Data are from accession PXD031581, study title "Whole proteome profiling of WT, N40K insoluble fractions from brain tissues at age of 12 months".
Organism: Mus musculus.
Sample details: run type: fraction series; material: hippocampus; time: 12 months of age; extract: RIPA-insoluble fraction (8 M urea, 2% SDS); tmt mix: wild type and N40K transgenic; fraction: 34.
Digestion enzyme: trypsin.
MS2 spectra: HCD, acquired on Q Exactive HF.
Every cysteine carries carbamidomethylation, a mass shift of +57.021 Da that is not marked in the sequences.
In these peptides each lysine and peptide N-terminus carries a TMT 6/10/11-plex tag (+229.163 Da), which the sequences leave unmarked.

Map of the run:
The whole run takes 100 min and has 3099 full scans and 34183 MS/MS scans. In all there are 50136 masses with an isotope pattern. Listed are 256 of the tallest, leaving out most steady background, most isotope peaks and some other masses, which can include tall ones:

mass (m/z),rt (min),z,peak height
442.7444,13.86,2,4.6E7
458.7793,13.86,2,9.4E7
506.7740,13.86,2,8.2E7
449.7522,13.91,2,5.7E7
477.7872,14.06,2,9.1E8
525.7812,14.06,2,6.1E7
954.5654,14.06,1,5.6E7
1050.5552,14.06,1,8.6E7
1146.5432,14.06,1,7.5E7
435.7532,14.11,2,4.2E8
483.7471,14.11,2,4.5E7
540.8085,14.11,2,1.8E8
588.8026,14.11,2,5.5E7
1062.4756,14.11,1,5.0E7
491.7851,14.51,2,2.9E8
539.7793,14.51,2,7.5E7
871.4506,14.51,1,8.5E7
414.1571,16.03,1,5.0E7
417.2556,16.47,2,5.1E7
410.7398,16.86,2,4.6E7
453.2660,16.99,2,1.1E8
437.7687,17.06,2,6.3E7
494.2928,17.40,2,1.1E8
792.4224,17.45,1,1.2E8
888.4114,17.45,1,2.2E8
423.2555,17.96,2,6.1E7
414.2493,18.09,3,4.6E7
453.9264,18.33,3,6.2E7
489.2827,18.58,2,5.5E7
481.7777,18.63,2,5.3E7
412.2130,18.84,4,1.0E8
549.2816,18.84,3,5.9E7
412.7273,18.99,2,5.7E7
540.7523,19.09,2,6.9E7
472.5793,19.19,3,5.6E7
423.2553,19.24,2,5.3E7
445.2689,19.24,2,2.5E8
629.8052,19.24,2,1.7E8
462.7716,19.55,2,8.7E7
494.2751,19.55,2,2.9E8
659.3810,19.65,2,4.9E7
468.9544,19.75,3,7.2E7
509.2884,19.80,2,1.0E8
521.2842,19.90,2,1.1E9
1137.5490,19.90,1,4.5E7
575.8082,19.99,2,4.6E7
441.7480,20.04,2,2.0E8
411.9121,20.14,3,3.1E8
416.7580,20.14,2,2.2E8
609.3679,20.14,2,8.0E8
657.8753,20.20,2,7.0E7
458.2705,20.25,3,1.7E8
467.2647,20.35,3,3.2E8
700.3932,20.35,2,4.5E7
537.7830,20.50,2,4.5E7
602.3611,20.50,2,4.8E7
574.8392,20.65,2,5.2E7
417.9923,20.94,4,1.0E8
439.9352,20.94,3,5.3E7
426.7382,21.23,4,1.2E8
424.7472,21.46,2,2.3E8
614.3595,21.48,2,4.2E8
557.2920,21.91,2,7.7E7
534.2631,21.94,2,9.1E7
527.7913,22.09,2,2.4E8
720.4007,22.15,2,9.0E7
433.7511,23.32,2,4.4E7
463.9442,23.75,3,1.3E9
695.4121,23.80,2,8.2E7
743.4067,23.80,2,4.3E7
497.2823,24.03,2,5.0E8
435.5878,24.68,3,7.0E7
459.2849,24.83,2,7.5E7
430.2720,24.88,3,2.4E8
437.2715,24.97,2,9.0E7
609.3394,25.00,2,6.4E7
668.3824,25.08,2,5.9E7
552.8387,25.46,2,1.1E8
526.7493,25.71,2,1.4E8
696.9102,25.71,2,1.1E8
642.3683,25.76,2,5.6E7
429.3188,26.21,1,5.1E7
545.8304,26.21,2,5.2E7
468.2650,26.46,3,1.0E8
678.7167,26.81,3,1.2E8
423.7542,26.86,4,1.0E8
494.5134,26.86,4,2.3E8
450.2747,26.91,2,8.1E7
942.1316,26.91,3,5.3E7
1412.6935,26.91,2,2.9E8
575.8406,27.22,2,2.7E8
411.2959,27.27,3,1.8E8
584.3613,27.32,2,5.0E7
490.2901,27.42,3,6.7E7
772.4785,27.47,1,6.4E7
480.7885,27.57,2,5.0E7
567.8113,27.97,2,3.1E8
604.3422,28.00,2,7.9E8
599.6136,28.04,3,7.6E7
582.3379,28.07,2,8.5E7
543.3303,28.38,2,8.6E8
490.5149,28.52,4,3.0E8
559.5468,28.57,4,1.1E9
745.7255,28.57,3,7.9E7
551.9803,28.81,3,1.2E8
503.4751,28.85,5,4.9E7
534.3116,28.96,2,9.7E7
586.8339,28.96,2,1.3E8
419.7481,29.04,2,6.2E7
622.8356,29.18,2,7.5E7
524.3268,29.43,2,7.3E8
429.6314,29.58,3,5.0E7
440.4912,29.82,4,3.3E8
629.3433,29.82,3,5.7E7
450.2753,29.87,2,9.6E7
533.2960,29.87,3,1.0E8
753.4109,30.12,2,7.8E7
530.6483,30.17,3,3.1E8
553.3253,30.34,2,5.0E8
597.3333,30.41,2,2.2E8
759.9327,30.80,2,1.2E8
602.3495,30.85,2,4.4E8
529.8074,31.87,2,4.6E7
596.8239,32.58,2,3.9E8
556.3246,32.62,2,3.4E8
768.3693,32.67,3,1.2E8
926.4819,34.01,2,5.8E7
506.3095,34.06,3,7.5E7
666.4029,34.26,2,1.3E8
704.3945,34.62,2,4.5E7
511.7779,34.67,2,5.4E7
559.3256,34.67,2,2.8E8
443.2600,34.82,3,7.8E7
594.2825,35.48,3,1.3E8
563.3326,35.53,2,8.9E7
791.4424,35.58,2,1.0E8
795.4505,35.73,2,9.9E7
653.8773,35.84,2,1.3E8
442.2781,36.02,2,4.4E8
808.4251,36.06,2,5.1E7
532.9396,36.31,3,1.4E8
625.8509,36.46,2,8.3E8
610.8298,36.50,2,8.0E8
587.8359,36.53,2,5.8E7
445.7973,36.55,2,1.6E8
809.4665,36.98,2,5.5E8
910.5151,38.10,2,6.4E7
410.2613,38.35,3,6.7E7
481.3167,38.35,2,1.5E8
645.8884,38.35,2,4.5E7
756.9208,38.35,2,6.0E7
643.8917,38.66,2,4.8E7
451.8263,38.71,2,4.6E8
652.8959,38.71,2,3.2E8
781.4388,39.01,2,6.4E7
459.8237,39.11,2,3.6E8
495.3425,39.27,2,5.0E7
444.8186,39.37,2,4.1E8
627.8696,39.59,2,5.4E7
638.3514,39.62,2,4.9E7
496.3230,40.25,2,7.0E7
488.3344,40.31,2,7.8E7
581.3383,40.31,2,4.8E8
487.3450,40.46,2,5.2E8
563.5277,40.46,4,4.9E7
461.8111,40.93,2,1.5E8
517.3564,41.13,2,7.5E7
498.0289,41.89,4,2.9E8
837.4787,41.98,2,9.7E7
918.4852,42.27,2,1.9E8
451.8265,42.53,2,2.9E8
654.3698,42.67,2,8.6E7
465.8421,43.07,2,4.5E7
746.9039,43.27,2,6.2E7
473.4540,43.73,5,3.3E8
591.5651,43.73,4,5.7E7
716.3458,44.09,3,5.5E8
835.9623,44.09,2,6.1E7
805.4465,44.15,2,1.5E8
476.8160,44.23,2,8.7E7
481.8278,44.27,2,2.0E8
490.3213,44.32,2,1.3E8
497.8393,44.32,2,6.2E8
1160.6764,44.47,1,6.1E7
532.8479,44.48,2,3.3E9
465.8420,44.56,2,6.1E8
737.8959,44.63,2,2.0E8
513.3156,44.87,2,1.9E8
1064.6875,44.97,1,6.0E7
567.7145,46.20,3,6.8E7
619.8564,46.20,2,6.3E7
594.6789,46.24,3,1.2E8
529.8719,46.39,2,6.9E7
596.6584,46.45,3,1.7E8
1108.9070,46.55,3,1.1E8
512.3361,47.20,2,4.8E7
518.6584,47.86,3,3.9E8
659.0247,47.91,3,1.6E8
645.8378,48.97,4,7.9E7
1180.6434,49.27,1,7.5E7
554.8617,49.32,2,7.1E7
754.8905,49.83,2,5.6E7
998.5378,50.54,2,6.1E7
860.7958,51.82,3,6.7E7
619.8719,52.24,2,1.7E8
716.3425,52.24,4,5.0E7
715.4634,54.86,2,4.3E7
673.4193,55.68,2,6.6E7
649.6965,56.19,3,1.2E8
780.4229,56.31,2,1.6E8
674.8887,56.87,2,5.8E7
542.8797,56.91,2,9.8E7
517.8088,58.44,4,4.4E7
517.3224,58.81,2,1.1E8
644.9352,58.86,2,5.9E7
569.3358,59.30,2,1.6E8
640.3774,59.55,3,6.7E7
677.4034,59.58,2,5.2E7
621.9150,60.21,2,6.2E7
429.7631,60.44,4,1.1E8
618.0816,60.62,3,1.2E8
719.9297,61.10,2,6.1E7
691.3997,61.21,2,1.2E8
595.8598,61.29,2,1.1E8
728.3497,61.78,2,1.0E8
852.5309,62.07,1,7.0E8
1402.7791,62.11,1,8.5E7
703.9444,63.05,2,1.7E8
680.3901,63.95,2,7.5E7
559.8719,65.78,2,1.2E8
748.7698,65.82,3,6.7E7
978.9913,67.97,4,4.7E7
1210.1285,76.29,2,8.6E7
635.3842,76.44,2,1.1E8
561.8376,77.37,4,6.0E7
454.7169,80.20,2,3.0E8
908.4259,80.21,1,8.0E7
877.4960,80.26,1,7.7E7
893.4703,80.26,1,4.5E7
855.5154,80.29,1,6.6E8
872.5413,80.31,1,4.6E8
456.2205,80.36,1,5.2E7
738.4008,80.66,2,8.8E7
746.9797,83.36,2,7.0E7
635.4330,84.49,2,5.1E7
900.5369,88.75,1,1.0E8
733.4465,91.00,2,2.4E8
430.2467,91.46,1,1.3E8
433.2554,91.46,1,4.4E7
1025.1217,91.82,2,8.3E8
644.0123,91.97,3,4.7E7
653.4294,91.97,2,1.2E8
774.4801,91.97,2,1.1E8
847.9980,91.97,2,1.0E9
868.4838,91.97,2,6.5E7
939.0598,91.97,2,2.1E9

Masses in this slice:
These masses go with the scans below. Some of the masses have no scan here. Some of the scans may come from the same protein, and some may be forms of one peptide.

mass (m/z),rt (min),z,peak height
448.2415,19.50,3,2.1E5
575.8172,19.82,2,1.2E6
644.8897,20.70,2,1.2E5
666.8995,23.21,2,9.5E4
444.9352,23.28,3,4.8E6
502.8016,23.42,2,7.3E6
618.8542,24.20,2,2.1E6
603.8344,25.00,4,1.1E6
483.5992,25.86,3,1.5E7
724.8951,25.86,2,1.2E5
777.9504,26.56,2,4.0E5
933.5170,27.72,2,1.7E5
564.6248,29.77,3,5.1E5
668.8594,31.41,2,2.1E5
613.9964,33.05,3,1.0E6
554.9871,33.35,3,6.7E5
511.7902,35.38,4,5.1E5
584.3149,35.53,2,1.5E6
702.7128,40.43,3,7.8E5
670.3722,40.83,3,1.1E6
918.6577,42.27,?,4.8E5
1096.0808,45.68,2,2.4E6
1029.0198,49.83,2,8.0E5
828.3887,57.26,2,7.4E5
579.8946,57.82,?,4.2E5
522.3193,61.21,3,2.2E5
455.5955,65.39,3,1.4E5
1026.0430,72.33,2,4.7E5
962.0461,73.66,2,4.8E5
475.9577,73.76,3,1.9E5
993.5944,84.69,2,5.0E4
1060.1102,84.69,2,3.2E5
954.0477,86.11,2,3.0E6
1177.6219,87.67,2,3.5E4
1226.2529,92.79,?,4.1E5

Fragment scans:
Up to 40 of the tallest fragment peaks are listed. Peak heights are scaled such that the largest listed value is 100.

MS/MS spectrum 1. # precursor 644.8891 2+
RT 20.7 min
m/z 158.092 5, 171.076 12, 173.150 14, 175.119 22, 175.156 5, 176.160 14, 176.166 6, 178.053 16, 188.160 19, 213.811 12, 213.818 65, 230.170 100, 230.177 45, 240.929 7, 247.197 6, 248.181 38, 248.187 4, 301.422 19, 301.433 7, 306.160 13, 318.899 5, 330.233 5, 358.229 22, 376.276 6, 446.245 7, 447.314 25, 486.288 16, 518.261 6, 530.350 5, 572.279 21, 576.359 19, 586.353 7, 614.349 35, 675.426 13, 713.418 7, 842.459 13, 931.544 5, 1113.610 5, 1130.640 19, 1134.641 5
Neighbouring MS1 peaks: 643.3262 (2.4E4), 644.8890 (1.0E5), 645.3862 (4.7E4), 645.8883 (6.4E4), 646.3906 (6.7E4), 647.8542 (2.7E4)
Interpreted peaks: y1 376.276 | y2 447.314 | y3 576.359 | y6 931.544 | b1 358.229 | b2 486.288 | b4 713.418 | b5 842.459 | a1 330.233 | tag ion 230.170
Best candidate: QQLNEAK [80%]; or something else [20%]
Source protein: Heat shock factor 2-binding protein (Hsf2bp, Q9D4G2), if the peptide is right

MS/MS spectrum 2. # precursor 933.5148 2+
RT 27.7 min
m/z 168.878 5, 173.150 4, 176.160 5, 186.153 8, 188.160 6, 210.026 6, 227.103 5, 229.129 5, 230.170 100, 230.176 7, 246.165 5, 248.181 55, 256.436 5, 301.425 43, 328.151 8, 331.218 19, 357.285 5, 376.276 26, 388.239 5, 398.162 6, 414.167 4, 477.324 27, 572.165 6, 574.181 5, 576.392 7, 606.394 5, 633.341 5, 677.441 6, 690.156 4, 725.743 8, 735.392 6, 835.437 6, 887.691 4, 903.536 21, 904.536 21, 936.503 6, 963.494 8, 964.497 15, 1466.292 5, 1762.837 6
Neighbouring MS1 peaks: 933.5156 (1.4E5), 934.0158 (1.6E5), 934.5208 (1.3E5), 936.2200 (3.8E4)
Interpreted peaks: y1 376.276 | y2 477.324 | y3 576.392 | y4 677.441 | y6 903.536 | b1 331.218 | b2 388.239 | b5 633.341 | b7 835.437 | b8 963.494 | int(PET) 328.151 | tag ion 230.170 | y6 iso1 904.536
Best candidate: TGTSGTTQPETVTK [99%]
Source protein: Adenomatous polyposis coli protein 2 (Apc2, Q9Z1K7)

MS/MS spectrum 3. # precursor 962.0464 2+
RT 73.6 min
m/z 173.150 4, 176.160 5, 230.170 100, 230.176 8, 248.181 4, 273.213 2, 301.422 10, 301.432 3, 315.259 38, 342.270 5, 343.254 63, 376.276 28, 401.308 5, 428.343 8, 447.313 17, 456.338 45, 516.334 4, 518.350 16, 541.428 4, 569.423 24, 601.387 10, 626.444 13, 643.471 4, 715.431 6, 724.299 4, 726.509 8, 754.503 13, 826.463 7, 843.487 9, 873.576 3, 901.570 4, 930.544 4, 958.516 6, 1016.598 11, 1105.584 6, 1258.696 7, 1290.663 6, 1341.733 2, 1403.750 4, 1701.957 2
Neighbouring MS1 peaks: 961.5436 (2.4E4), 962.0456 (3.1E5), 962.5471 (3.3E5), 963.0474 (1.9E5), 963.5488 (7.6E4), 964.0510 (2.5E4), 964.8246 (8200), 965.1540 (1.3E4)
Interpreted peaks: y1 376.276 | y2 447.313 | y3 518.350 | b1 343.254 | b2 456.338 | b3 569.423 | b4 626.444 | b5 754.503 | b6 901.570 | b7 1016.598 | b9 1258.696 | y4-CH4SO 601.387 | y5-CH4SO 715.431 | y6-CH4SO 843.487 | y7-CH4SO 958.516 | y8-CH4SO 1105.584 | y10-CH4SO 1290.663 | y11-CH4SO 1403.750 | b10-CH4SO 1341.733 | a1 315.259 | a2 428.343 | a3 541.428 | a5 726.509 | a6 873.576 | tag ion 230.170
Best candidate: IILGQFDQNM(ox)AAK [99%]
Source protein: Gamma-aminobutyric acid type B receptor subunit 2 (Gabbr2, Q80T41)

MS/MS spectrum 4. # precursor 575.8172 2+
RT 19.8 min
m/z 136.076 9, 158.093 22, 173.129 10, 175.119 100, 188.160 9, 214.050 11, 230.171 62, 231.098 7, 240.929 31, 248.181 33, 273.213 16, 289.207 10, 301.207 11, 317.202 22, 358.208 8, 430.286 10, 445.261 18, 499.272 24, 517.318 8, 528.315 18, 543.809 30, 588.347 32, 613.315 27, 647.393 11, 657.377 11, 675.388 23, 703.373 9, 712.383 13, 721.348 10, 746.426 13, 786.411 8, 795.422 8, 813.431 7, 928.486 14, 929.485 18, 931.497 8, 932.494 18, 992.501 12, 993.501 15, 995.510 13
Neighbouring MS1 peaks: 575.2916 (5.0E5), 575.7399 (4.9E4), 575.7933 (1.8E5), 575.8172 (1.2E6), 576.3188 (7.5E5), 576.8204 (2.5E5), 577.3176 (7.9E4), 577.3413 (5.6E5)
Interpreted peaks: y1 175.119 | y7 721.348 | b1 317.202 | b2 430.286 | b3 517.318 | b5 675.388 | b6 746.426 | y1-NH3 158.093 | b5-H2O 657.377 | a1 289.207 | a5 647.393 | tag ion 230.171
Best candidate: SLSGTATER [99%]
Source protein: Bridge-like lipid transfer protein family member 1 (Bltp1, A2AAE1)

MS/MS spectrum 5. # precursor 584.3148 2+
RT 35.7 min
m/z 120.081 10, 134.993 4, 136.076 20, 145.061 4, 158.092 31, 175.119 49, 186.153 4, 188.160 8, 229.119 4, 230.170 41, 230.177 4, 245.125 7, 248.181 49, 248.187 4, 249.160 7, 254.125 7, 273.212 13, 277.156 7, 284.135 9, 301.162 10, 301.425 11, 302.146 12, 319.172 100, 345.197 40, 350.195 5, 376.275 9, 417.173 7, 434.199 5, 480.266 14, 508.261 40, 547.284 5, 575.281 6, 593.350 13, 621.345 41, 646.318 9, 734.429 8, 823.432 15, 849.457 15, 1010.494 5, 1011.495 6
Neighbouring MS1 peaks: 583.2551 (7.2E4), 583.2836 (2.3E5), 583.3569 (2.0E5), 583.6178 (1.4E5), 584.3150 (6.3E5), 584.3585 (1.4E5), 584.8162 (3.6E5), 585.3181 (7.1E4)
Interpreted peaks: y1 175.119 | y3 319.172 | y4 434.199 | y5 547.284 | y7 823.432 | b1 345.197 | b2 508.261 | b3 621.345 | b4 734.429 | b5 849.457 | y1-NH3 158.092 | y2-NH3 245.125 | y3-H2O 301.162 | y3-NH3 302.146 | y4-NH3 417.173 | a2 480.266 | a3 593.350 | int(GS) 145.061 | int(ID) 229.119 | int(YL-CO) 249.160 | int(YL) 277.156 | imm. Y 136.076 | tag ion 230.170
Best candidate: DYLIDGSR [99%]
Source protein: Vinculin (Vcl, Q64727)

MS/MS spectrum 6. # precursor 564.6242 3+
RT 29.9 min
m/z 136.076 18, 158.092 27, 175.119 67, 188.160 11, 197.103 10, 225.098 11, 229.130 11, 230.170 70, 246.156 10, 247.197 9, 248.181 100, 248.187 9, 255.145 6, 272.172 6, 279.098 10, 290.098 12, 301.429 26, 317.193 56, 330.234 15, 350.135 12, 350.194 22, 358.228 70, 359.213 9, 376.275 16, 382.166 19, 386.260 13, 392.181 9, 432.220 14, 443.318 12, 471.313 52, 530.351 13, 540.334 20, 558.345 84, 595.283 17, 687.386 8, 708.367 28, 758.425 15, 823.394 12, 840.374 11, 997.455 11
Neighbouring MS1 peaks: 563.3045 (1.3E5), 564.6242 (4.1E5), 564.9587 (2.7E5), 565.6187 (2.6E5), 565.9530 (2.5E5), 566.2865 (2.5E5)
Interpreted peaks: y1 175.119 | y2 246.156 | y3 317.193 | y4 432.220 | y5 595.283 | y6 708.367 | y7 823.394 | y9 997.455 | b1 358.228 | b2 471.313 | b3 558.345 | y1-NH3 158.092 | y2-NH3 229.130 | b3-H2O 540.334 | a1 330.234 | a2 443.318 | a3 530.351 | int(SH-CO) 197.103 | int(SH) 225.098 | int(YD) 279.098 | int(SSD) 290.098 | int(YDA) 350.135 | int(DLY) 392.181 | imm. Y 136.076 | tag ion 230.170
Best candidate: QLSHSSDLYDAAR [99%]
Source protein: Cilia-and flagella-associated protein 96 (Cfap96, Q3U1D9)

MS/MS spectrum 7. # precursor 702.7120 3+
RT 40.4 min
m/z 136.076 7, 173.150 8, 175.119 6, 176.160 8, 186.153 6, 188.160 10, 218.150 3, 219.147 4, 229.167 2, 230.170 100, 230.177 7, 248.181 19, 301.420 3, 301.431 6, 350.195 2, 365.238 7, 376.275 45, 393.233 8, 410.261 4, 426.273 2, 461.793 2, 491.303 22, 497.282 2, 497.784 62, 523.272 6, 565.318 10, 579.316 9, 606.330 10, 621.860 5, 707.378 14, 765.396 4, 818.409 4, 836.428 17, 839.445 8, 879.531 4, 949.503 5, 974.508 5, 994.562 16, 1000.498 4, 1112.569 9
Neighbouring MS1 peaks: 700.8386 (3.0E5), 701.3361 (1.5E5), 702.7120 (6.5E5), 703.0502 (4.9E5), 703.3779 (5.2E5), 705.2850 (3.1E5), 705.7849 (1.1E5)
Interpreted peaks: y1 376.275 | y2 491.303 | y3 606.330 | y4 707.378 | y5 836.428 | y6 949.503 | y7 1112.569 | b1 393.233 | b3 879.531 | b4 994.562 | b4²⁺ 497.784 | b5²⁺ 579.316 | y5-H2O 818.409 | a1 365.238 | int(KEDY) 765.396 | imm. Y 136.076 | tag ion 230.170
Best candidate: YKEDYIETDDK [99%]
Source protein: Serine/threonine-protein kinase LMTK2 (Lmtk2, Q3TYD6)

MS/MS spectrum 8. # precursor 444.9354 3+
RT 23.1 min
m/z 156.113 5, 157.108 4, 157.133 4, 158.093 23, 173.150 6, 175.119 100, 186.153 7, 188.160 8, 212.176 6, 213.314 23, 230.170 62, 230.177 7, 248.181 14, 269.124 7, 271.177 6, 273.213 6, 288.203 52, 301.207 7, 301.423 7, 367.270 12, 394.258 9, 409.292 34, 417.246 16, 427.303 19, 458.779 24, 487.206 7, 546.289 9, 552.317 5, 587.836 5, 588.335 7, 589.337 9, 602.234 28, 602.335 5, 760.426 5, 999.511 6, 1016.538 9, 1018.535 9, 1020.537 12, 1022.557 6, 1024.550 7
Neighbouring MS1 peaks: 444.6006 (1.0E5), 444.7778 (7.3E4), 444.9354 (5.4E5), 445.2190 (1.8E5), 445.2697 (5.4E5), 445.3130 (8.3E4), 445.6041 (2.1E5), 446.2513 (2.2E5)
Interpreted peaks: y1 175.119 | y2 288.203 | y3 417.246 | y4 546.289 | b1 301.207 | b3²⁺ 394.258 | b4²⁺ 458.779 | y1-H2O 157.108 | y1-NH3 158.093 | y2-NH3 271.177 | a1 273.213 | tag ion 230.170
Best candidate: AKEEELR [85%]; or something else [15%]

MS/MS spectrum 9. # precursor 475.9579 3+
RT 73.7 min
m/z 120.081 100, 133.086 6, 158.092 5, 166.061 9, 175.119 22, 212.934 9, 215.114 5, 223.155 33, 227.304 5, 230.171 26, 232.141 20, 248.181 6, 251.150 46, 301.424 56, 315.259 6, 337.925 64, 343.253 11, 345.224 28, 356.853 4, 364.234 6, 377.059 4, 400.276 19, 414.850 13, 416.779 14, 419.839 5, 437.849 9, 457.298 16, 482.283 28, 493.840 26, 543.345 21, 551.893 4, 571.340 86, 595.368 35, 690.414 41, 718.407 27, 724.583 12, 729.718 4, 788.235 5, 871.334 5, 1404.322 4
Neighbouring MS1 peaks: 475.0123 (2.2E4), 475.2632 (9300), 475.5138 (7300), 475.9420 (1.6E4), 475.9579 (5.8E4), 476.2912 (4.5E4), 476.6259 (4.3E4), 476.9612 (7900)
Interpreted peaks: y1 175.119 | y2 232.141 | y3 345.224 | y4 482.283 | y5 595.368 | b1 343.253 | b2 400.276 | b3 457.298 | b4 571.340 | b5 718.407 | y1-NH3 158.092 | y2-NH3 215.114 | a1 315.259 | a4 543.345 | a5 690.414 | int(IH-CO) 223.155 | int(IH) 251.150 | int(IIH) 364.234 | imm. F 120.081 | tag ion 230.171
Best candidate: LGGNFIIHIGR [99%]
Source protein: Leucine-rich repeat and fibronectin type-III domain-containing protein 2 (Lrfn2, Q80TG9)

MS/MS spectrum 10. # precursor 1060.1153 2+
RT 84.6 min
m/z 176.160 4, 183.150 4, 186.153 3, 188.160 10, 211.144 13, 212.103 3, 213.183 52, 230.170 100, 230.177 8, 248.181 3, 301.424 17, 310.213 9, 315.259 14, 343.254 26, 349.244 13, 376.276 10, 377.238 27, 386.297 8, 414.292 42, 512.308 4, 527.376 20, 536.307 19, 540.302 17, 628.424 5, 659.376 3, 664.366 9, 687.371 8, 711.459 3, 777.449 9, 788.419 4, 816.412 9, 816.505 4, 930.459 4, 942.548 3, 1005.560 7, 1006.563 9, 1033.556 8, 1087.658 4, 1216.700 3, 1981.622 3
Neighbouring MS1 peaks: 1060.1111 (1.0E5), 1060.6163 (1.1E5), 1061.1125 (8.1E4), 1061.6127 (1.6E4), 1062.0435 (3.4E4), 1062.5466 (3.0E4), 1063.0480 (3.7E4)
Interpreted peaks: y1 376.276 | y2 536.307 | y3 664.366 | y4 777.449 | b1 343.254 | b2 414.292 | b3 527.376 | b4 628.424 | b6 816.505 | b8 1033.556 | b5-H2O 711.459 | a1 315.259 | a2 386.297 | a8 1005.560 | int(PLV) 310.213 | tag ion 230.170
Best candidate: LALTTSGCPLVIQCK [90%]
Source protein: Phosphatidylinositol-3,5-bisphosphate 3-phosphatase MTMR6 (Mtmr6, Q8VE11)

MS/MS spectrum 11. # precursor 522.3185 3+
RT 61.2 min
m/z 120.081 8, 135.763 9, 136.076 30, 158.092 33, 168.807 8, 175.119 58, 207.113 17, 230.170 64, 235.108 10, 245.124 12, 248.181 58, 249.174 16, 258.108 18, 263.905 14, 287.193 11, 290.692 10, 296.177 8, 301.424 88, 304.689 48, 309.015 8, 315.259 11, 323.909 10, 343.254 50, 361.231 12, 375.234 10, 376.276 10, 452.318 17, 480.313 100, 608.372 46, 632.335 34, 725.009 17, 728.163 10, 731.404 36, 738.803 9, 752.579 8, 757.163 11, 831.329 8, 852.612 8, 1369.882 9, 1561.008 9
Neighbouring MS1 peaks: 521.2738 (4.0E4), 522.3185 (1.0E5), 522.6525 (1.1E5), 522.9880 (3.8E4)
Interpreted peaks: y1 175.119 | y3 375.234 | y6 632.335 | y7 731.404 | b1 343.254 | b2 480.313 | b3 608.372 | b3²⁺ 304.689 | b4²⁺ 361.231 | y1-NH3 158.092 | y2-NH3 245.124 | b3-NH3²⁺ 296.177 | a1 315.259 | a2 452.318 | int(GAE) 258.108 | tag ion 230.170
Best candidate: LHQLLVGAELSR [99%]
Source protein: Zinc finger CCHC domain-containing protein 18 (Zcchc18, Q8VD24)

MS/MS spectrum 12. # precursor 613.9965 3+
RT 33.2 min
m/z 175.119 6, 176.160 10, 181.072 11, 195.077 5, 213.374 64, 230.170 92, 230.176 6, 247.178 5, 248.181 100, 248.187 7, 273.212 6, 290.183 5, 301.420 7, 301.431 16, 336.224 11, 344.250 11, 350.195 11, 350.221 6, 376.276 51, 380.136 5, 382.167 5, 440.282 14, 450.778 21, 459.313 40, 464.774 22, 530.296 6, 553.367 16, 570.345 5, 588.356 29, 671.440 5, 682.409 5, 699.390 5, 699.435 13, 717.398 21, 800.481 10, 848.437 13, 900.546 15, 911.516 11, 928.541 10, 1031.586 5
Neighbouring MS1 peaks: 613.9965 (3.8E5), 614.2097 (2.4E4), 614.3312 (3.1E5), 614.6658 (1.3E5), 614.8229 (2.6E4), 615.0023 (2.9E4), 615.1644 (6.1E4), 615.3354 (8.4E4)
Interpreted peaks: y1 376.276 | b4 699.435 | b4²⁺ 350.221 | b5 800.481 | b6 928.541 | b6²⁺ 464.774 | b7²⁺ 530.296 | y2-CH4SO 459.313 | y3-CH4SO 588.356 | y4-CH4SO 717.398 | y5-CH4SO 848.437 | b2-NH3 440.282 | b3-NH3 553.367 | b4-NH3 682.409 | b6-NH3 911.516 | a4 671.440 | a6 900.546 | tag ion 230.170
Best candidate: RALETQMEEM(ox)K [85%]; or RALETQM(ox)EEMK [15%]
Localization is not certain.
Source protein: Myosin-11 (Myh11, O08638)

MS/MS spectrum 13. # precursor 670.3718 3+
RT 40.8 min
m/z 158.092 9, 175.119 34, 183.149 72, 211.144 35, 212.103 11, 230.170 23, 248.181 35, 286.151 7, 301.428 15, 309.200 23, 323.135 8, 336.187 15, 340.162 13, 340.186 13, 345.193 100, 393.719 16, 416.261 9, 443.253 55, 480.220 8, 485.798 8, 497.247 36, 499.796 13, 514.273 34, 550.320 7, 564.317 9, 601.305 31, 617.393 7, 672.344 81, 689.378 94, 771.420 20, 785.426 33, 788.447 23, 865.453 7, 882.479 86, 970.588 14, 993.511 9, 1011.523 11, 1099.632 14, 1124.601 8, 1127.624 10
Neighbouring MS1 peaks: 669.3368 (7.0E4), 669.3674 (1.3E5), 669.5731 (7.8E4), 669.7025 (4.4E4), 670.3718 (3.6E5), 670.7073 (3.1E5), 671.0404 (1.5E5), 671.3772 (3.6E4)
Interpreted peaks: y1 175.119 | y4 514.273 | y5 601.305 | y6 672.344 | y7 785.426 | y8 882.479 | y9 1011.523 | y10 1124.601 | b4 689.378 | b4²⁺ 345.193 | b5 788.447 | b6²⁺ 443.253 | b7²⁺ 499.796 | b8 1127.624 | b8²⁺ 564.317 | y1-NH3 158.092 | y2-NH3 286.151 | y4-NH3 497.247 | y8-NH3 865.453 | y9-H2O 993.511 | b4-H2O²⁺ 336.187 | b5-NH3 771.420 | a8 1099.632 | int(PL-CO) 183.149 | int(PL) 211.144 | int(PN) 212.103 | int(PNQ) 340.162 | int(PLE) 340.186 | int(PLEPL) 550.320 | tag ion 230.170
Best candidate: RTSDVPLEPLASPNQR [99%]
Source protein: Family with sequence similarity 171, member A1 (Fam171a1, A2ATK9)

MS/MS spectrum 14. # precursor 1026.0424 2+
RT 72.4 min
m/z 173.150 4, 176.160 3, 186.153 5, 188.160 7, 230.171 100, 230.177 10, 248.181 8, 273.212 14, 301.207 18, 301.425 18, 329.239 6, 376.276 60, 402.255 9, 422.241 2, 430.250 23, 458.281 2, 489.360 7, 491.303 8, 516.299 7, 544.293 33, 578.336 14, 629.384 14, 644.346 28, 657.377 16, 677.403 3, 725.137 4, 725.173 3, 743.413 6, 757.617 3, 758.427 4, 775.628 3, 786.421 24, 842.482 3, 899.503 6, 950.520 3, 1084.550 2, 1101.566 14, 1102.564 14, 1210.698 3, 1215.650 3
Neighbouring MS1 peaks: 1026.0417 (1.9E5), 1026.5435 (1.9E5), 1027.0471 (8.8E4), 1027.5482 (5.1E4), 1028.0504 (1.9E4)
Interpreted peaks: y1 376.276 | y2 491.303 | y3 578.336 | y4 677.403 | y6 950.520 | b1 301.207 | b2 430.250 | b3 544.293 | b4 657.377 | b5 786.421 | b6 899.503 | b8 1101.566 | a1 273.212 | a2 402.255 | a3 516.299 | a4 629.384 | a5 758.427 | tag ion 230.171 | b8 iso1 1102.564
Best candidate: AENLELSDLCVSDK [99%]
Source protein: EH domain-binding protein 1 (Ehbp1, Q69ZW3)
Another precursor seems to contribute: VEADVVPPQVQGDLK (2+, m/z 1026.60): b2 458.281 | y2 489.360 | b4 644.346 | b5 743.413 | b6 842.482 | y9 1210.698

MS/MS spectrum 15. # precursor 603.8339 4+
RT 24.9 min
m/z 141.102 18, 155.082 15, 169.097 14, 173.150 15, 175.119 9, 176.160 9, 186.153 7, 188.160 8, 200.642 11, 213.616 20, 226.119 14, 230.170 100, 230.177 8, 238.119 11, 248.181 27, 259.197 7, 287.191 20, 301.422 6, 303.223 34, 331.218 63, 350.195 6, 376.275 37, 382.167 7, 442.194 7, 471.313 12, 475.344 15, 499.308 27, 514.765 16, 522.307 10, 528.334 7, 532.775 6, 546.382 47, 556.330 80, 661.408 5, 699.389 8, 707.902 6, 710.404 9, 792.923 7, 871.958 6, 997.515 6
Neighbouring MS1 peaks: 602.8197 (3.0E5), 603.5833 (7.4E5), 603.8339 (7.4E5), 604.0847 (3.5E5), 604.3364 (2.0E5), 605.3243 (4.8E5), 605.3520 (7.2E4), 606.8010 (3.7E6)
Interpreted peaks: y1 376.275 | y2 475.344 | y3 546.382 | y4 661.408 | y7²⁺ 522.307 | y10²⁺ 707.902 | b1 331.218 | b3 499.308 | b4 556.330 | b6 710.404 | b9 997.515 | y10-NH3²⁺ 699.389 | a1 303.223 | a3 471.313 | a4 528.334 | int(PA-CO) 141.102 | int(GP) 155.082 | int(PA) 169.097 | int(PAG) 226.119 | int(PGTAD) 442.194 | tag ion 230.170
Best candidate: TPAGPGTADSQRPREDAVK isolated at M+1 [99%]
Source protein: Protein TANC1 (Tanc1, Q0VGY8)

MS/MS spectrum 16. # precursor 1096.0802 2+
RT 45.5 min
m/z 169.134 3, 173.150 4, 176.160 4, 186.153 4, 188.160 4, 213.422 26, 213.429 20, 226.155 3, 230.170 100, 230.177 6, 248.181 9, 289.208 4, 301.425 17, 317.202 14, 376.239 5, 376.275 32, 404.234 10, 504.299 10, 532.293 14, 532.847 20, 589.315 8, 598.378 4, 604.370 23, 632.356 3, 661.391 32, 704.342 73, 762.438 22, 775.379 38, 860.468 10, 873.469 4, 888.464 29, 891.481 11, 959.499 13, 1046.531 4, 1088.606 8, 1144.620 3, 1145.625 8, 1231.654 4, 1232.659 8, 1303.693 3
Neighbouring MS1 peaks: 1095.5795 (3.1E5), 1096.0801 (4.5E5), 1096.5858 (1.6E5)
Interpreted peaks: y1 376.275 | y3 604.370 | y4 661.391 | y5 762.438 | y6 891.481 | y9 1144.620 | y10 1231.654 | b1 317.202 | b2 404.234 | b3 532.293 | b4 589.315 | b5 704.342 | b6 775.379 | b7 888.464 | b8 959.499 | b9 1046.531 | y6-H2O 873.469 | a1 289.208 | a2 376.239 | a3 504.299 | a7 860.468 | tag ion 230.170 | y9 iso1 1145.625 | y10 iso1 1232.659
Best candidate: SSQGDALASGPVETGPMK isolated at M+1 [99%]
Source protein: Serine/threonine-protein kinase mTOR (Mtor, Q9JLN9)

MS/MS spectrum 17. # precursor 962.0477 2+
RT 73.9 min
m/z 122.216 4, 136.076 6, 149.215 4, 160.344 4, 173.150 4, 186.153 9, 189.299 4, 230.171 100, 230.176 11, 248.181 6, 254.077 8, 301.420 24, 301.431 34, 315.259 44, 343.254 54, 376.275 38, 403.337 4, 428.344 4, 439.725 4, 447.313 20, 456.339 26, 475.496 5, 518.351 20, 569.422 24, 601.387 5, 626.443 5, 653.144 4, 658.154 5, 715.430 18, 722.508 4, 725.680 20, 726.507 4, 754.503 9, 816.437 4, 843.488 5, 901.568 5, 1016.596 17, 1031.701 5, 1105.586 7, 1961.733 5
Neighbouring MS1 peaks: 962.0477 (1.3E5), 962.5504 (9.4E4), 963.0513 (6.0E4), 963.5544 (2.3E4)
Same precursor as scan 3 and at about the same time. The peaks in common include scan 3's b3, b4, b5, b6, b7, y1, y2 and y3.
Interpreted peaks: y1 376.275 | y2 447.313 | y3 518.351 | b1 343.254 | b2 456.339 | b3 569.422 | b4 626.443 | b5 754.503 | b6 901.568 | b7 1016.596 | y4-CH4SO 601.387 | y5-CH4SO 715.430 | y6-CH4SO 843.488 | y8-CH4SO 1105.586 | a1 315.259 | a2 428.344 | a5 726.507 | tag ion 230.171
Best candidate: IILGQFDQNM(ox)AAK [99%]
Source protein: Gamma-aminobutyric acid type B receptor subunit 2 (Gabbr2, Q80T41)

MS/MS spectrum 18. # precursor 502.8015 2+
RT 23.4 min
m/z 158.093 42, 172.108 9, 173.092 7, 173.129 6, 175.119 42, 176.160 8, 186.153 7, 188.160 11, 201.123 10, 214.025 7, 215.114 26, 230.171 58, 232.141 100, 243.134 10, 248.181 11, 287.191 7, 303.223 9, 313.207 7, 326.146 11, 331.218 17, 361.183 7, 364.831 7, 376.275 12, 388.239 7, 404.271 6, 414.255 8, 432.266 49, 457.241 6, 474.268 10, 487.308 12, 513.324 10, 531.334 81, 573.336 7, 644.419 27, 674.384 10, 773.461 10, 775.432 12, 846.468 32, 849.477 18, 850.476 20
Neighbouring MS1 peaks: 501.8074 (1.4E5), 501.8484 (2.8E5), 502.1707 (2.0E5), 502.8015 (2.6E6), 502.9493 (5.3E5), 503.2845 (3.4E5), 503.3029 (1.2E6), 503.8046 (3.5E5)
Interpreted peaks: y1 175.119 | y2 232.141 | y3 361.183 | y4 474.268 | y5 573.336 | y6 674.384 | b1 331.218 | b2 432.266 | b3 531.334 | b4 644.419 | b5 773.461 | y1-NH3 158.093 | y2-NH3 215.114 | y4-NH3 457.241 | b2-H2O 414.255 | b3-H2O 513.324 | a1 303.223 | a2 404.271 | int(TV-CO) 173.129 | int(TV) 201.123 | int(IE) 243.134 | tag ion 230.171
Best candidate: TTVIEGR [99%]
Source protein: Large ribosomal subunit protein mL66 (Mrps18a, Q99N85)

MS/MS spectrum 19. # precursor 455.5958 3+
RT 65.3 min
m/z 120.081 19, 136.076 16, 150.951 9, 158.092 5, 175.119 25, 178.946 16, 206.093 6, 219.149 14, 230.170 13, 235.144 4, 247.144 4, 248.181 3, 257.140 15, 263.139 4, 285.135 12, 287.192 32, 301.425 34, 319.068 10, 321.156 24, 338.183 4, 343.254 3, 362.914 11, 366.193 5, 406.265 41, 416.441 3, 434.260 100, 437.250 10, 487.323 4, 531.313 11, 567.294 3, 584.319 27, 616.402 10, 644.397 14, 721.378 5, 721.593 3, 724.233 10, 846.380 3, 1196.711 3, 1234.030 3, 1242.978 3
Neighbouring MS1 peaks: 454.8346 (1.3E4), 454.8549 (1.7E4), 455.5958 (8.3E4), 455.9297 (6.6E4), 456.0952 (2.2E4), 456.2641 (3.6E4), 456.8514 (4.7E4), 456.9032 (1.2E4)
Interpreted peaks: y1 175.119 | y2 338.183 | y3 437.250 | y4 584.319 | y5 721.378 | b1 287.192 | b2 434.260 | b3 531.313 | b4 644.397 | y1-NH3 158.092 | y2-NH3 321.156 | y4-NH3 567.294 | a2 406.265 | a4 616.402 | int(FV-CO) 219.149 | int(VY-CO) 235.144 | int(FV) 247.144 | int(HF-CO) 257.140 | int(VY) 263.139 | int(HF) 285.135 | imm. F 120.081 | imm. Y 136.076 | tag ion 230.170
Best candidate: GFPIHFVYR [99%]
Source protein: Centrosomal protein of 76 kDa (Cep76, Q0VEJ0)

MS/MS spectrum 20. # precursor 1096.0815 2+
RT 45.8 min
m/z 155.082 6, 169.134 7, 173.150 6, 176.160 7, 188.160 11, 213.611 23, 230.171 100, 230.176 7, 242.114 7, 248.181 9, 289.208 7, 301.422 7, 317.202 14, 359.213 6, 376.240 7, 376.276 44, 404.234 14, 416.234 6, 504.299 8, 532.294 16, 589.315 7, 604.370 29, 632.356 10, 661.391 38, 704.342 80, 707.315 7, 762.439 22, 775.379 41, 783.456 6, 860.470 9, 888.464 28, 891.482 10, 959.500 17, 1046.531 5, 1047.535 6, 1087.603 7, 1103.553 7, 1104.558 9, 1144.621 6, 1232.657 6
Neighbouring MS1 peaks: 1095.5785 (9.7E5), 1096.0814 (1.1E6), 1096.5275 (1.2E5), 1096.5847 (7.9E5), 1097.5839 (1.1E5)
Interpreted peaks: y1 376.276 | y3 604.370 | y4 661.391 | y5 762.439 | y6 891.482 | y8 1087.603 | y9 1144.621 | b1 317.202 | b2 404.234 | b3 532.294 | b4 589.315 | b5 704.342 | b6 775.379 | b7 888.464 | b8 959.500 | b9 1046.531 | b10 1103.553 | a1 289.208 | a2 376.240 | a3 504.299 | a7 860.470 | int(GP) 155.082 | int(SGP) 242.114 | tag ion 230.171 | b9 iso1 1047.535 | b10 iso1 1104.558
Best candidate: SSQGDALASGPVETGPMK isolated at M+1 [99%]
Source protein: Serine/threonine-protein kinase mTOR (Mtor, Q9JLN9)

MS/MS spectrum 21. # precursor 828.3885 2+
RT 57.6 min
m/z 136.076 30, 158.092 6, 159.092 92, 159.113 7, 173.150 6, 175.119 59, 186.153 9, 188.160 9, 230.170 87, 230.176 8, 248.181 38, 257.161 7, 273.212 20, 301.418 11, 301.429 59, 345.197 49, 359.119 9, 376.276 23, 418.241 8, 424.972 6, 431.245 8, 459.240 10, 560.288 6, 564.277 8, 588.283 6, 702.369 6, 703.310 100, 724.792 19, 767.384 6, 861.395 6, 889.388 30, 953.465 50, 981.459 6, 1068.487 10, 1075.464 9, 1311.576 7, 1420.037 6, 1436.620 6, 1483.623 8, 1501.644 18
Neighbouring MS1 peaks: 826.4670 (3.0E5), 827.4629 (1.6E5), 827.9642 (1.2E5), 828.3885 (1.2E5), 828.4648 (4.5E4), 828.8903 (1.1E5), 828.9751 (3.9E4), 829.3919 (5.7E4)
Interpreted peaks: y1 175.119 | y4 418.241 | y6 767.384 | y7 953.465 | y8 1068.487 | y10 1311.576 | b1 345.197 | b2 459.240 | b3 588.283 | b4 703.310 | b5 889.388 | b6 1075.464 | y1-NH3 158.092 | y2-NH3 257.161 | y5-NH3 564.277 | a2 431.245 | a3 560.288 | a5 861.395 | int(NED) 359.119 | imm. Y 136.076 | imm. W 159.092 | tag ion 230.170
Best candidate: DNEDWWYGSVR [99%]
Source protein: Jouberin (Ahi1, Q8K3E5)

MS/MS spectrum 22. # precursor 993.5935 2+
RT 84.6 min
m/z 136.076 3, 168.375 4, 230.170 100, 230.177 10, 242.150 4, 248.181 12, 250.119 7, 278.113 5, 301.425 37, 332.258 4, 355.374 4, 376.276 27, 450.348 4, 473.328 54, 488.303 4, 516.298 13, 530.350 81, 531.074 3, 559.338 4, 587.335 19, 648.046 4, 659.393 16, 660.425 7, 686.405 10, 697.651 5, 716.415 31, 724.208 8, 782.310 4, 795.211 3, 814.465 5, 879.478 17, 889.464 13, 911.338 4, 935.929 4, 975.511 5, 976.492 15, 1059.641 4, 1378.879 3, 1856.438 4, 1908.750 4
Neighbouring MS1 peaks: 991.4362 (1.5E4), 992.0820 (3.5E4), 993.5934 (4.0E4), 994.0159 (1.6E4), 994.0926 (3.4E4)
Interpreted peaks: y1 376.276 | y4 660.425 | y8 1059.641 | b3 516.298 | b4 587.335 | b5 686.405 | b6 814.465 | a3 488.303 | a4 559.338 | tag ion 230.170
Best candidate: GQTAVQISQALGLNK [99%]
Source protein: Leukocyte elastase inhibitor (Serpinb9, O08797)

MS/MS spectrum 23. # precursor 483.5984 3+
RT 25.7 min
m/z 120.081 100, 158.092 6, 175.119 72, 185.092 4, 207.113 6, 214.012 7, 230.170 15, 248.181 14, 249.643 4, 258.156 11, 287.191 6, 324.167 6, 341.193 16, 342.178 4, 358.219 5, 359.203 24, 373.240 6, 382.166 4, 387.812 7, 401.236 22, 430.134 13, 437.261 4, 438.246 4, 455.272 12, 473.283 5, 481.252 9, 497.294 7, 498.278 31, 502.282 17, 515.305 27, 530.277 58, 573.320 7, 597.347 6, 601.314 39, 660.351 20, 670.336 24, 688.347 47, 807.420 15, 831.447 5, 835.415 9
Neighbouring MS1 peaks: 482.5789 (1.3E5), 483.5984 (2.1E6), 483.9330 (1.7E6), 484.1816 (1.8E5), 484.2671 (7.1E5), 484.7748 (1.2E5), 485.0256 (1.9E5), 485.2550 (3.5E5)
Interpreted peaks: y1 175.119 | y4 515.305 | y4²⁺ 258.156 | b1 287.191 | b2 401.236 | b3 530.277 | b4 601.314 | b5 688.347 | b6 835.415 | y1-NH3 158.092 | y4-H2O 497.294 | y4-NH3 498.278 | y4-NH3²⁺ 249.643 | y5-NH3 597.347 | y7-NH3 831.447 | b5-H2O 670.336 | a2 373.240 | a3 502.282 | a4 573.320 | a5 660.351 | a6 807.420 | int(PS) 185.092 | int(PSR) 341.193 | imm. F 120.081 | tag ion 230.170
Best candidate: GNEASFVPSRR [99%]
Source protein: Myosin-11 (Myh11, O08638)

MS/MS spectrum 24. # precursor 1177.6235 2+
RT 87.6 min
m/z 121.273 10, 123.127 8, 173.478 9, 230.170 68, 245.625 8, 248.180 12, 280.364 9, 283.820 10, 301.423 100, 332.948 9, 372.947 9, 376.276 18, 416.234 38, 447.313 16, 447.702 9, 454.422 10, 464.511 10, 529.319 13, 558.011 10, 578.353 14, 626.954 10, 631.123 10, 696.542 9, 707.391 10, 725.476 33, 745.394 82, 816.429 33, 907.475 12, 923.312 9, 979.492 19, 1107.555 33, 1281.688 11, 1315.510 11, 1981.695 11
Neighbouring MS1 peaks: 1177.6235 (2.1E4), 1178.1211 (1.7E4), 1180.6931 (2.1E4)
Interpreted peaks: y1 376.276 | y2 447.313 | y3 578.353 | y4 707.391 | y6 907.475 | b2 416.234 | b3 529.319 | b5 745.394 | b6 816.429 | b7 979.492 | b8 1107.555 | tag ion 230.170
Best candidate: GELTDAYQLQVAEEMAK [99%]
Source protein: Jouberin (Ahi1, Q8K3E5)

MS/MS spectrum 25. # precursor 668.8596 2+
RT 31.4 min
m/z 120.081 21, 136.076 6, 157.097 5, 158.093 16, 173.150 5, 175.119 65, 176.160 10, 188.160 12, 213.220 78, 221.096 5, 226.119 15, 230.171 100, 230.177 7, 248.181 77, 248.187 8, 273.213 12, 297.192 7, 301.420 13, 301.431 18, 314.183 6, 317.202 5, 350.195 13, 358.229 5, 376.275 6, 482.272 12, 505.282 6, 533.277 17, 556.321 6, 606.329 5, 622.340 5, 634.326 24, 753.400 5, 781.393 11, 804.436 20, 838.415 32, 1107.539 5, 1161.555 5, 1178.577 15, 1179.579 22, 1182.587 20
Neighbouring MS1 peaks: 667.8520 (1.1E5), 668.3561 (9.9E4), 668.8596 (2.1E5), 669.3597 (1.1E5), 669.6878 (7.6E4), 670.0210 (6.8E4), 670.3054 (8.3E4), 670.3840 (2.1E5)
Interpreted peaks: y1 175.119 | y6 556.321 | y8 804.436 | b1 317.202 | b3 533.277 | b4 634.326 | b5 781.393 | b6 838.415 | y1-NH3 158.093 | y3-NH3 314.183 | y5-NH3 482.272 | a3 505.282 | a4 606.329 | a5 753.400 | int(GPA) 226.119 | imm. F 120.081 | tag ion 230.171
Best candidate: SSETFGPAGVR [99%]
Source protein: Bridge-like lipid transfer protein family member 1 (Bltp1, A2AAE1)

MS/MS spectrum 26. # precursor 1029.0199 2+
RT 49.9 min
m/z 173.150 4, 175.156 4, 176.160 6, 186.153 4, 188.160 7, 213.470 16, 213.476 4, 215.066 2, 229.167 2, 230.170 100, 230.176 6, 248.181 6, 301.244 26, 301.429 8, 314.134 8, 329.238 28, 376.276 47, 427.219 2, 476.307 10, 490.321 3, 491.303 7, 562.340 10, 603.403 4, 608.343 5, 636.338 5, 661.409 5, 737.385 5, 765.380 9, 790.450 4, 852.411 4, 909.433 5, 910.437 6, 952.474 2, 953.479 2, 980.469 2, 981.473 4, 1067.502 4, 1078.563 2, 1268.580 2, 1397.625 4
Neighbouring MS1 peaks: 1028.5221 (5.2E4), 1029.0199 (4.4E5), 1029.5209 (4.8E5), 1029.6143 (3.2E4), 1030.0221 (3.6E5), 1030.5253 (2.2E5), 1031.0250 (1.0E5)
Interpreted peaks: y1 376.276 | y2 491.303 | y3 562.340 | y4 661.409 | y5 790.450 | b1 329.238 | b2 476.307 | b3 636.338 | b4 765.380 | b5 852.411 | b6 909.433 | b7 980.469 | b8 1067.502 | a1 301.244 | a3 608.343 | a4 737.385 | a7 952.474 | tag ion 230.170 | a7 iso1 953.479
Best candidate: VFCESGASAEEVADK [99%]
Source protein: Threonine synthase-like 1 (Thnsl1, Q8BH55)

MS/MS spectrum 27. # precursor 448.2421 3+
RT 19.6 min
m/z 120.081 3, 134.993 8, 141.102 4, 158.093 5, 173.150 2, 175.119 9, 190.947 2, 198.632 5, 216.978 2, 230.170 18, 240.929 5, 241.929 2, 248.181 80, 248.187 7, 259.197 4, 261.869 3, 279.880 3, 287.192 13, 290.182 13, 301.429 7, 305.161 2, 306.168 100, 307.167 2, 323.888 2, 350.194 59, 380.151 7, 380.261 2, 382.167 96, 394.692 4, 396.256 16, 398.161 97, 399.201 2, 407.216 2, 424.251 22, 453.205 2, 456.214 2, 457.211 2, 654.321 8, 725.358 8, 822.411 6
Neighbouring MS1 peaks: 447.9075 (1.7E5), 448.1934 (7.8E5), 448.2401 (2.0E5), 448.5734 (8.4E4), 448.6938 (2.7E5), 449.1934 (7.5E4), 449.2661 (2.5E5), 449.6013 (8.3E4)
Interpreted peaks: y1 175.119 | y6 654.321 | y7 725.358 | y8 822.411 | b1 287.192 | b2 424.251 | y1-NH3 158.093 | y2-NH3 305.161 | a1 259.197 | a2 396.256 | imm. F 120.081 | tag ion 230.170
Best candidate: GHPPASGTSFR [99%]
Source protein: Isoform A of Huntingtin-associated protein 1 (Hap1, O35668-2)

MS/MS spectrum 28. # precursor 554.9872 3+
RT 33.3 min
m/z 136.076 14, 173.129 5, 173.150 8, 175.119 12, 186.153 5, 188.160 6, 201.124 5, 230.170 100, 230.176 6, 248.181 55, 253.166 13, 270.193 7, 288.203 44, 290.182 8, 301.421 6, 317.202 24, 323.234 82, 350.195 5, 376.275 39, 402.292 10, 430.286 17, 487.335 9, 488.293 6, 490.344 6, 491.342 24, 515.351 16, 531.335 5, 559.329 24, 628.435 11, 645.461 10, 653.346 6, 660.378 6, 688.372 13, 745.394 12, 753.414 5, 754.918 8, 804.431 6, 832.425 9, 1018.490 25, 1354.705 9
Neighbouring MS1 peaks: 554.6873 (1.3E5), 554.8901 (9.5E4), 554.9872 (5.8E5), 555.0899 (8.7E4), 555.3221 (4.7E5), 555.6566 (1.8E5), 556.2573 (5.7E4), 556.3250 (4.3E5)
Interpreted peaks: y1 376.275 | y3 645.461 | y3²⁺ 323.234 | y7²⁺ 488.293 | b1 317.202 | b2 430.286 | b3 559.329 | b4 688.372 | b5 745.394 | b6 832.425 | b8 1018.490 | y2-NH3 515.351 | y3-NH3 628.435 | a2 402.292 | a3 531.335 | a4 660.378 | a6 804.431 | int(LR) 270.193 | tag ion 230.170
Best candidate: SIEEGSADLRK [99%]
Source protein: Rho GTPase-activating protein 22 (Arhgap22, Q8BL80)

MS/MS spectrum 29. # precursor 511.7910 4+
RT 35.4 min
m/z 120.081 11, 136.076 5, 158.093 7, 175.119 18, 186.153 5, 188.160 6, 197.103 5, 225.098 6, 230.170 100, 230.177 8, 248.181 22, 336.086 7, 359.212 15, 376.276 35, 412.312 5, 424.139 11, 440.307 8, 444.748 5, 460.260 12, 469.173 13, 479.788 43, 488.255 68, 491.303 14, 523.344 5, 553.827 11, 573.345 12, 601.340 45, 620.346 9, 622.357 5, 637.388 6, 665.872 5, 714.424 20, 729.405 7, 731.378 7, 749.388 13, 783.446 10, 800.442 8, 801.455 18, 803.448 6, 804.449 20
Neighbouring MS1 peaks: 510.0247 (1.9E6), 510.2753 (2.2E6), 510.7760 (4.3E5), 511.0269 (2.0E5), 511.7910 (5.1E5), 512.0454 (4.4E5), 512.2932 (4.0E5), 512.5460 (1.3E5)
Interpreted peaks: y1 376.276 | y2 491.303 | y3 620.346 | y4 749.388 | y5²⁺ 553.827 | y6²⁺ 622.357 | y7²⁺ 665.872 | b1 359.212 | b2 488.255 | b3 601.340 | b4 714.424 | b5 801.455 | y4-H2O 731.378 | b5-H2O 783.446 | a2 460.260 | a3 573.345 | int(SH-CO) 197.103 | int(SH) 225.098 | tag ion 230.170
Best candidate: EELLSHKEEDK [90%]
Source protein: Family with sequence similarity 171, member A1 (Fam171a1, A2ATK9)

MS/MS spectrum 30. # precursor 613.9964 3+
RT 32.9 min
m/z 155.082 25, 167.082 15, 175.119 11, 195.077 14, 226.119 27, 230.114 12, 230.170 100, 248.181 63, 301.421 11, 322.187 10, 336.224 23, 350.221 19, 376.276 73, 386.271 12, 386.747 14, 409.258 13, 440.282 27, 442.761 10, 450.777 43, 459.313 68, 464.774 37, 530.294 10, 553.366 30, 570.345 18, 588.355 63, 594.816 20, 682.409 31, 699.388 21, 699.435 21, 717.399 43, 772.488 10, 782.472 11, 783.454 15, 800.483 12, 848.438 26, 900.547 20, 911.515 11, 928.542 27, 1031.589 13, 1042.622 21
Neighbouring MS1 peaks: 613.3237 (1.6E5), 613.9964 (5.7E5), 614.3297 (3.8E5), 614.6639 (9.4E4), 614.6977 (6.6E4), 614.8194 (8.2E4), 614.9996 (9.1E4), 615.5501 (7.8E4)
Same precursor as scan 12 and at about the same time. The peaks in common include scan 12's b4, b4²⁺, b5, b6, b6²⁺, b7²⁺ and y1.
Interpreted peaks: y1 376.276 | b1 386.271 | b4 699.435 | b4²⁺ 350.221 | b5 800.483 | b6 928.542 | b6²⁺ 464.774 | b7²⁺ 530.294 | b8²⁺ 594.816 | y2-CH4SO 459.313 | y3-CH4SO 588.355 | y4-CH4SO 717.399 | y5-CH4SO 848.438 | b2-NH3 440.282 | b3-NH3 553.366 | b4-NH3 682.409 | b5-H2O 782.472 | b5-NH3 783.454 | b6-NH3 911.515 | a5 772.488 | a6 900.547 | tag ion 230.170
Best candidate: RALETQMEEM(ox)K [99%]
Source protein: Myosin-11 (Myh11, O08638)

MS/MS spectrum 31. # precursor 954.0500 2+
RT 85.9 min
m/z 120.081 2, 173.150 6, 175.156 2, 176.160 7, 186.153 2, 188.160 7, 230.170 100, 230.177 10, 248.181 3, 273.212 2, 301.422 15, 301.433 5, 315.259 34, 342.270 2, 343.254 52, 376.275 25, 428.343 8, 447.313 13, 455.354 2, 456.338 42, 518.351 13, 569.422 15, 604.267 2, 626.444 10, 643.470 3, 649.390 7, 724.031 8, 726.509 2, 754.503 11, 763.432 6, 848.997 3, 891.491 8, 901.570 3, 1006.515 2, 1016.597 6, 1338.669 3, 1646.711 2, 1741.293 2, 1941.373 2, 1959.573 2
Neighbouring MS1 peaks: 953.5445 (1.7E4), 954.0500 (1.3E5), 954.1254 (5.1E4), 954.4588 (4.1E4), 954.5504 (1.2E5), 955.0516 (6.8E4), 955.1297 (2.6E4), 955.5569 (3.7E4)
Relative to scan 3, the neutral mass is about 15.99 Da lighter. Recurring here: that scan's b3, b4, b5, b6, b7, y1, y2 and y3.
Interpreted peaks: y1 376.275 | y2 447.313 | y3 518.351 | y4 649.390 | y5 763.432 | y6 891.491 | y7 1006.515 | y10 1338.669 | b1 343.254 | b2 456.338 | b3 569.422 | b4 626.444 | b5 754.503 | b6 901.570 | b7 1016.597 | a1 315.259 | a2 428.343 | a5 726.509 | imm. F 120.081 | tag ion 230.170
Best candidate: IILGQFDQNMAAK [99%]
Source protein: Gamma-aminobutyric acid type B receptor subunit 2 (Gabbr2, Q80T41)

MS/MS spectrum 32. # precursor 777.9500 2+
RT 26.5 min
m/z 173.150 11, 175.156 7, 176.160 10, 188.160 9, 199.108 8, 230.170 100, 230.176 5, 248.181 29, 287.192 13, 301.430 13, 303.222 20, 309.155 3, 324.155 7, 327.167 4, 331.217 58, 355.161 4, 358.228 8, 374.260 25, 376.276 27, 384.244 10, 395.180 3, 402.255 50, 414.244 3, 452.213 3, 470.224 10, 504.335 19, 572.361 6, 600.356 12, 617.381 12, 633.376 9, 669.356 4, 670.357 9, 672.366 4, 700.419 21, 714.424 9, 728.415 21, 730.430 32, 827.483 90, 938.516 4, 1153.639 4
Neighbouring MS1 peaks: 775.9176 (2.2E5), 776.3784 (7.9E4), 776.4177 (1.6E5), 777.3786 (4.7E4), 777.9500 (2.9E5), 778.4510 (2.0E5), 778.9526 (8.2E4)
Interpreted peaks: y1 376.276 | y2 504.335 | y3 633.376 | y4 730.430 | y5 827.483 | y5²⁺ 414.244 | y8 1153.639 | b1 331.217 | b2 402.255 | b4 600.356 | b5 728.415 | y6-NH3 938.516 | b2-H2O 384.244 | a1 303.222 | a2 374.260 | a4 572.361 | a5 700.419 | int(PT) 199.108 | int(PTQ-H2O) 309.155 | int(PPE) 324.155 | int(PTQ) 327.167 | int(PEQ) 355.161 | int(QPPE) 452.213 | tag ion 230.170
Best candidate: TAPTQPPEQK [99%]
Source protein: SR-related and CTD-associated factor 4 (Scaf4, Q7TSH6)

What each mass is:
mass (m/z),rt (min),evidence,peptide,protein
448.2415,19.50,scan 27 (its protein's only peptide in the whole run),GHPPASGTSFR,Hap1 (rests on one peptide)
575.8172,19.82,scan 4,SLSGTATER,Bltp1
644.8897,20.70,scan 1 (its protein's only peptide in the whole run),QQLNEAK (uncertain),"Hsf2bp, if the peptide is right (rests on one peptide)"
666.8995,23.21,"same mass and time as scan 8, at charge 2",AKEEELR,-
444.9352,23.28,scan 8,AKEEELR,-
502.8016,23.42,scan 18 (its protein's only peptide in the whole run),TTVIEGR,Mrps18a (rests on one peptide)
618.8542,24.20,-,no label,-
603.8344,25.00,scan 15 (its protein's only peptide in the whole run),TPAGPGTADSQRPREDAVK isolated at M+1,Tanc1 (rests on one peptide)
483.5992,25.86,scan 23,GNEASFVPSRR,Myh11
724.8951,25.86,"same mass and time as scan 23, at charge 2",GNEASFVPSRR,Myh11
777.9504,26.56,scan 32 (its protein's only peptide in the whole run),TAPTQPPEQK,Scaf4 (rests on one peptide)
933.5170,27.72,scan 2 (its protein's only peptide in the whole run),TGTSGTTQPETVTK,Apc2 (rests on one peptide)
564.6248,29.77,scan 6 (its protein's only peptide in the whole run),QLSHSSDLYDAAR,Cfap96 (rests on one peptide)
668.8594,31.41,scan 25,SSETFGPAGVR,Bltp1
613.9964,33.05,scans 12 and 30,RALETQMEEM(ox)K,Myh11
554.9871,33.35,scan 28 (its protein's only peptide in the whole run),SIEEGSADLRK,Arhgap22 (rests on one peptide)
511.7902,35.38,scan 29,EELLSHKEEDK,Fam171a1
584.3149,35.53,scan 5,DYLIDGSR,Vcl
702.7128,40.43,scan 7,YKEDYIETDDK,Lmtk2
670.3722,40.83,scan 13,RTSDVPLEPLASPNQR,Fam171a1
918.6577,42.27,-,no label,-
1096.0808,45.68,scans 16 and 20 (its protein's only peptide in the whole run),SSQGDALASGPVETGPMK isolated at M+1,Mtor (rests on one peptide)
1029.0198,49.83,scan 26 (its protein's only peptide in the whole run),VFCESGASAEEVADK,Thnsl1 (rests on one peptide)
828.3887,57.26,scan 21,DNEDWWYGSVR,Ahi1
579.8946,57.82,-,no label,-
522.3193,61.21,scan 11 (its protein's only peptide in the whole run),LHQLLVGAELSR,Zcchc18 (rests on one peptide)
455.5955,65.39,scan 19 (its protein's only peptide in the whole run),GFPIHFVYR,Cep76 (rests on one peptide)
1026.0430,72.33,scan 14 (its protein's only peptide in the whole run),AENLELSDLCVSDK,Ehbp1 (rests on one peptide)
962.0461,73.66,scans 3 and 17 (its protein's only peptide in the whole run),IILGQFDQNM(ox)AAK,Gabbr2 (rests on one peptide)
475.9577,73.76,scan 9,LGGNFIIHIGR,Lrfn2
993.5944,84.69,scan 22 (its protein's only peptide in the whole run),GQTAVQISQALGLNK,Serpinb9 (rests on one peptide)
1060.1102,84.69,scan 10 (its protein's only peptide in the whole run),LALTTSGCPLVIQCK,Mtmr6 (rests on one peptide)
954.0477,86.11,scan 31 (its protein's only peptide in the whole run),IILGQFDQNMAAK,Gabbr2 (rests on one peptide)
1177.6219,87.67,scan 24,GELTDAYQLQVAEEMAK,Ahi1
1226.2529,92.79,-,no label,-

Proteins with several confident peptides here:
- Scans 4 and 25: 2 peptides of Bridge-like lipid transfer protein family member 1 (Bltp1, A2AAE1). These scans cover residues 2726-2736 and 3779-3787 of its 5005 residues.
- Scans 12, 23 and 30: 2 peptides of Myosin-11 (Myh11, O08638). These scans cover residues 1535-1545 and 1931-1941 of its 1972 residues.
- Scans 13 and 29: 2 peptides of Family with sequence similarity 171, member A1 (Fam171a1, A2ATK9). These scans cover residues 429-439 and 838-853 of its 892 residues.
- Scans 21 and 24: 2 peptides of Jouberin (Ahi1, Q8K3E5). These scans cover residues 39-55 and 935-945 of its 1047 residues.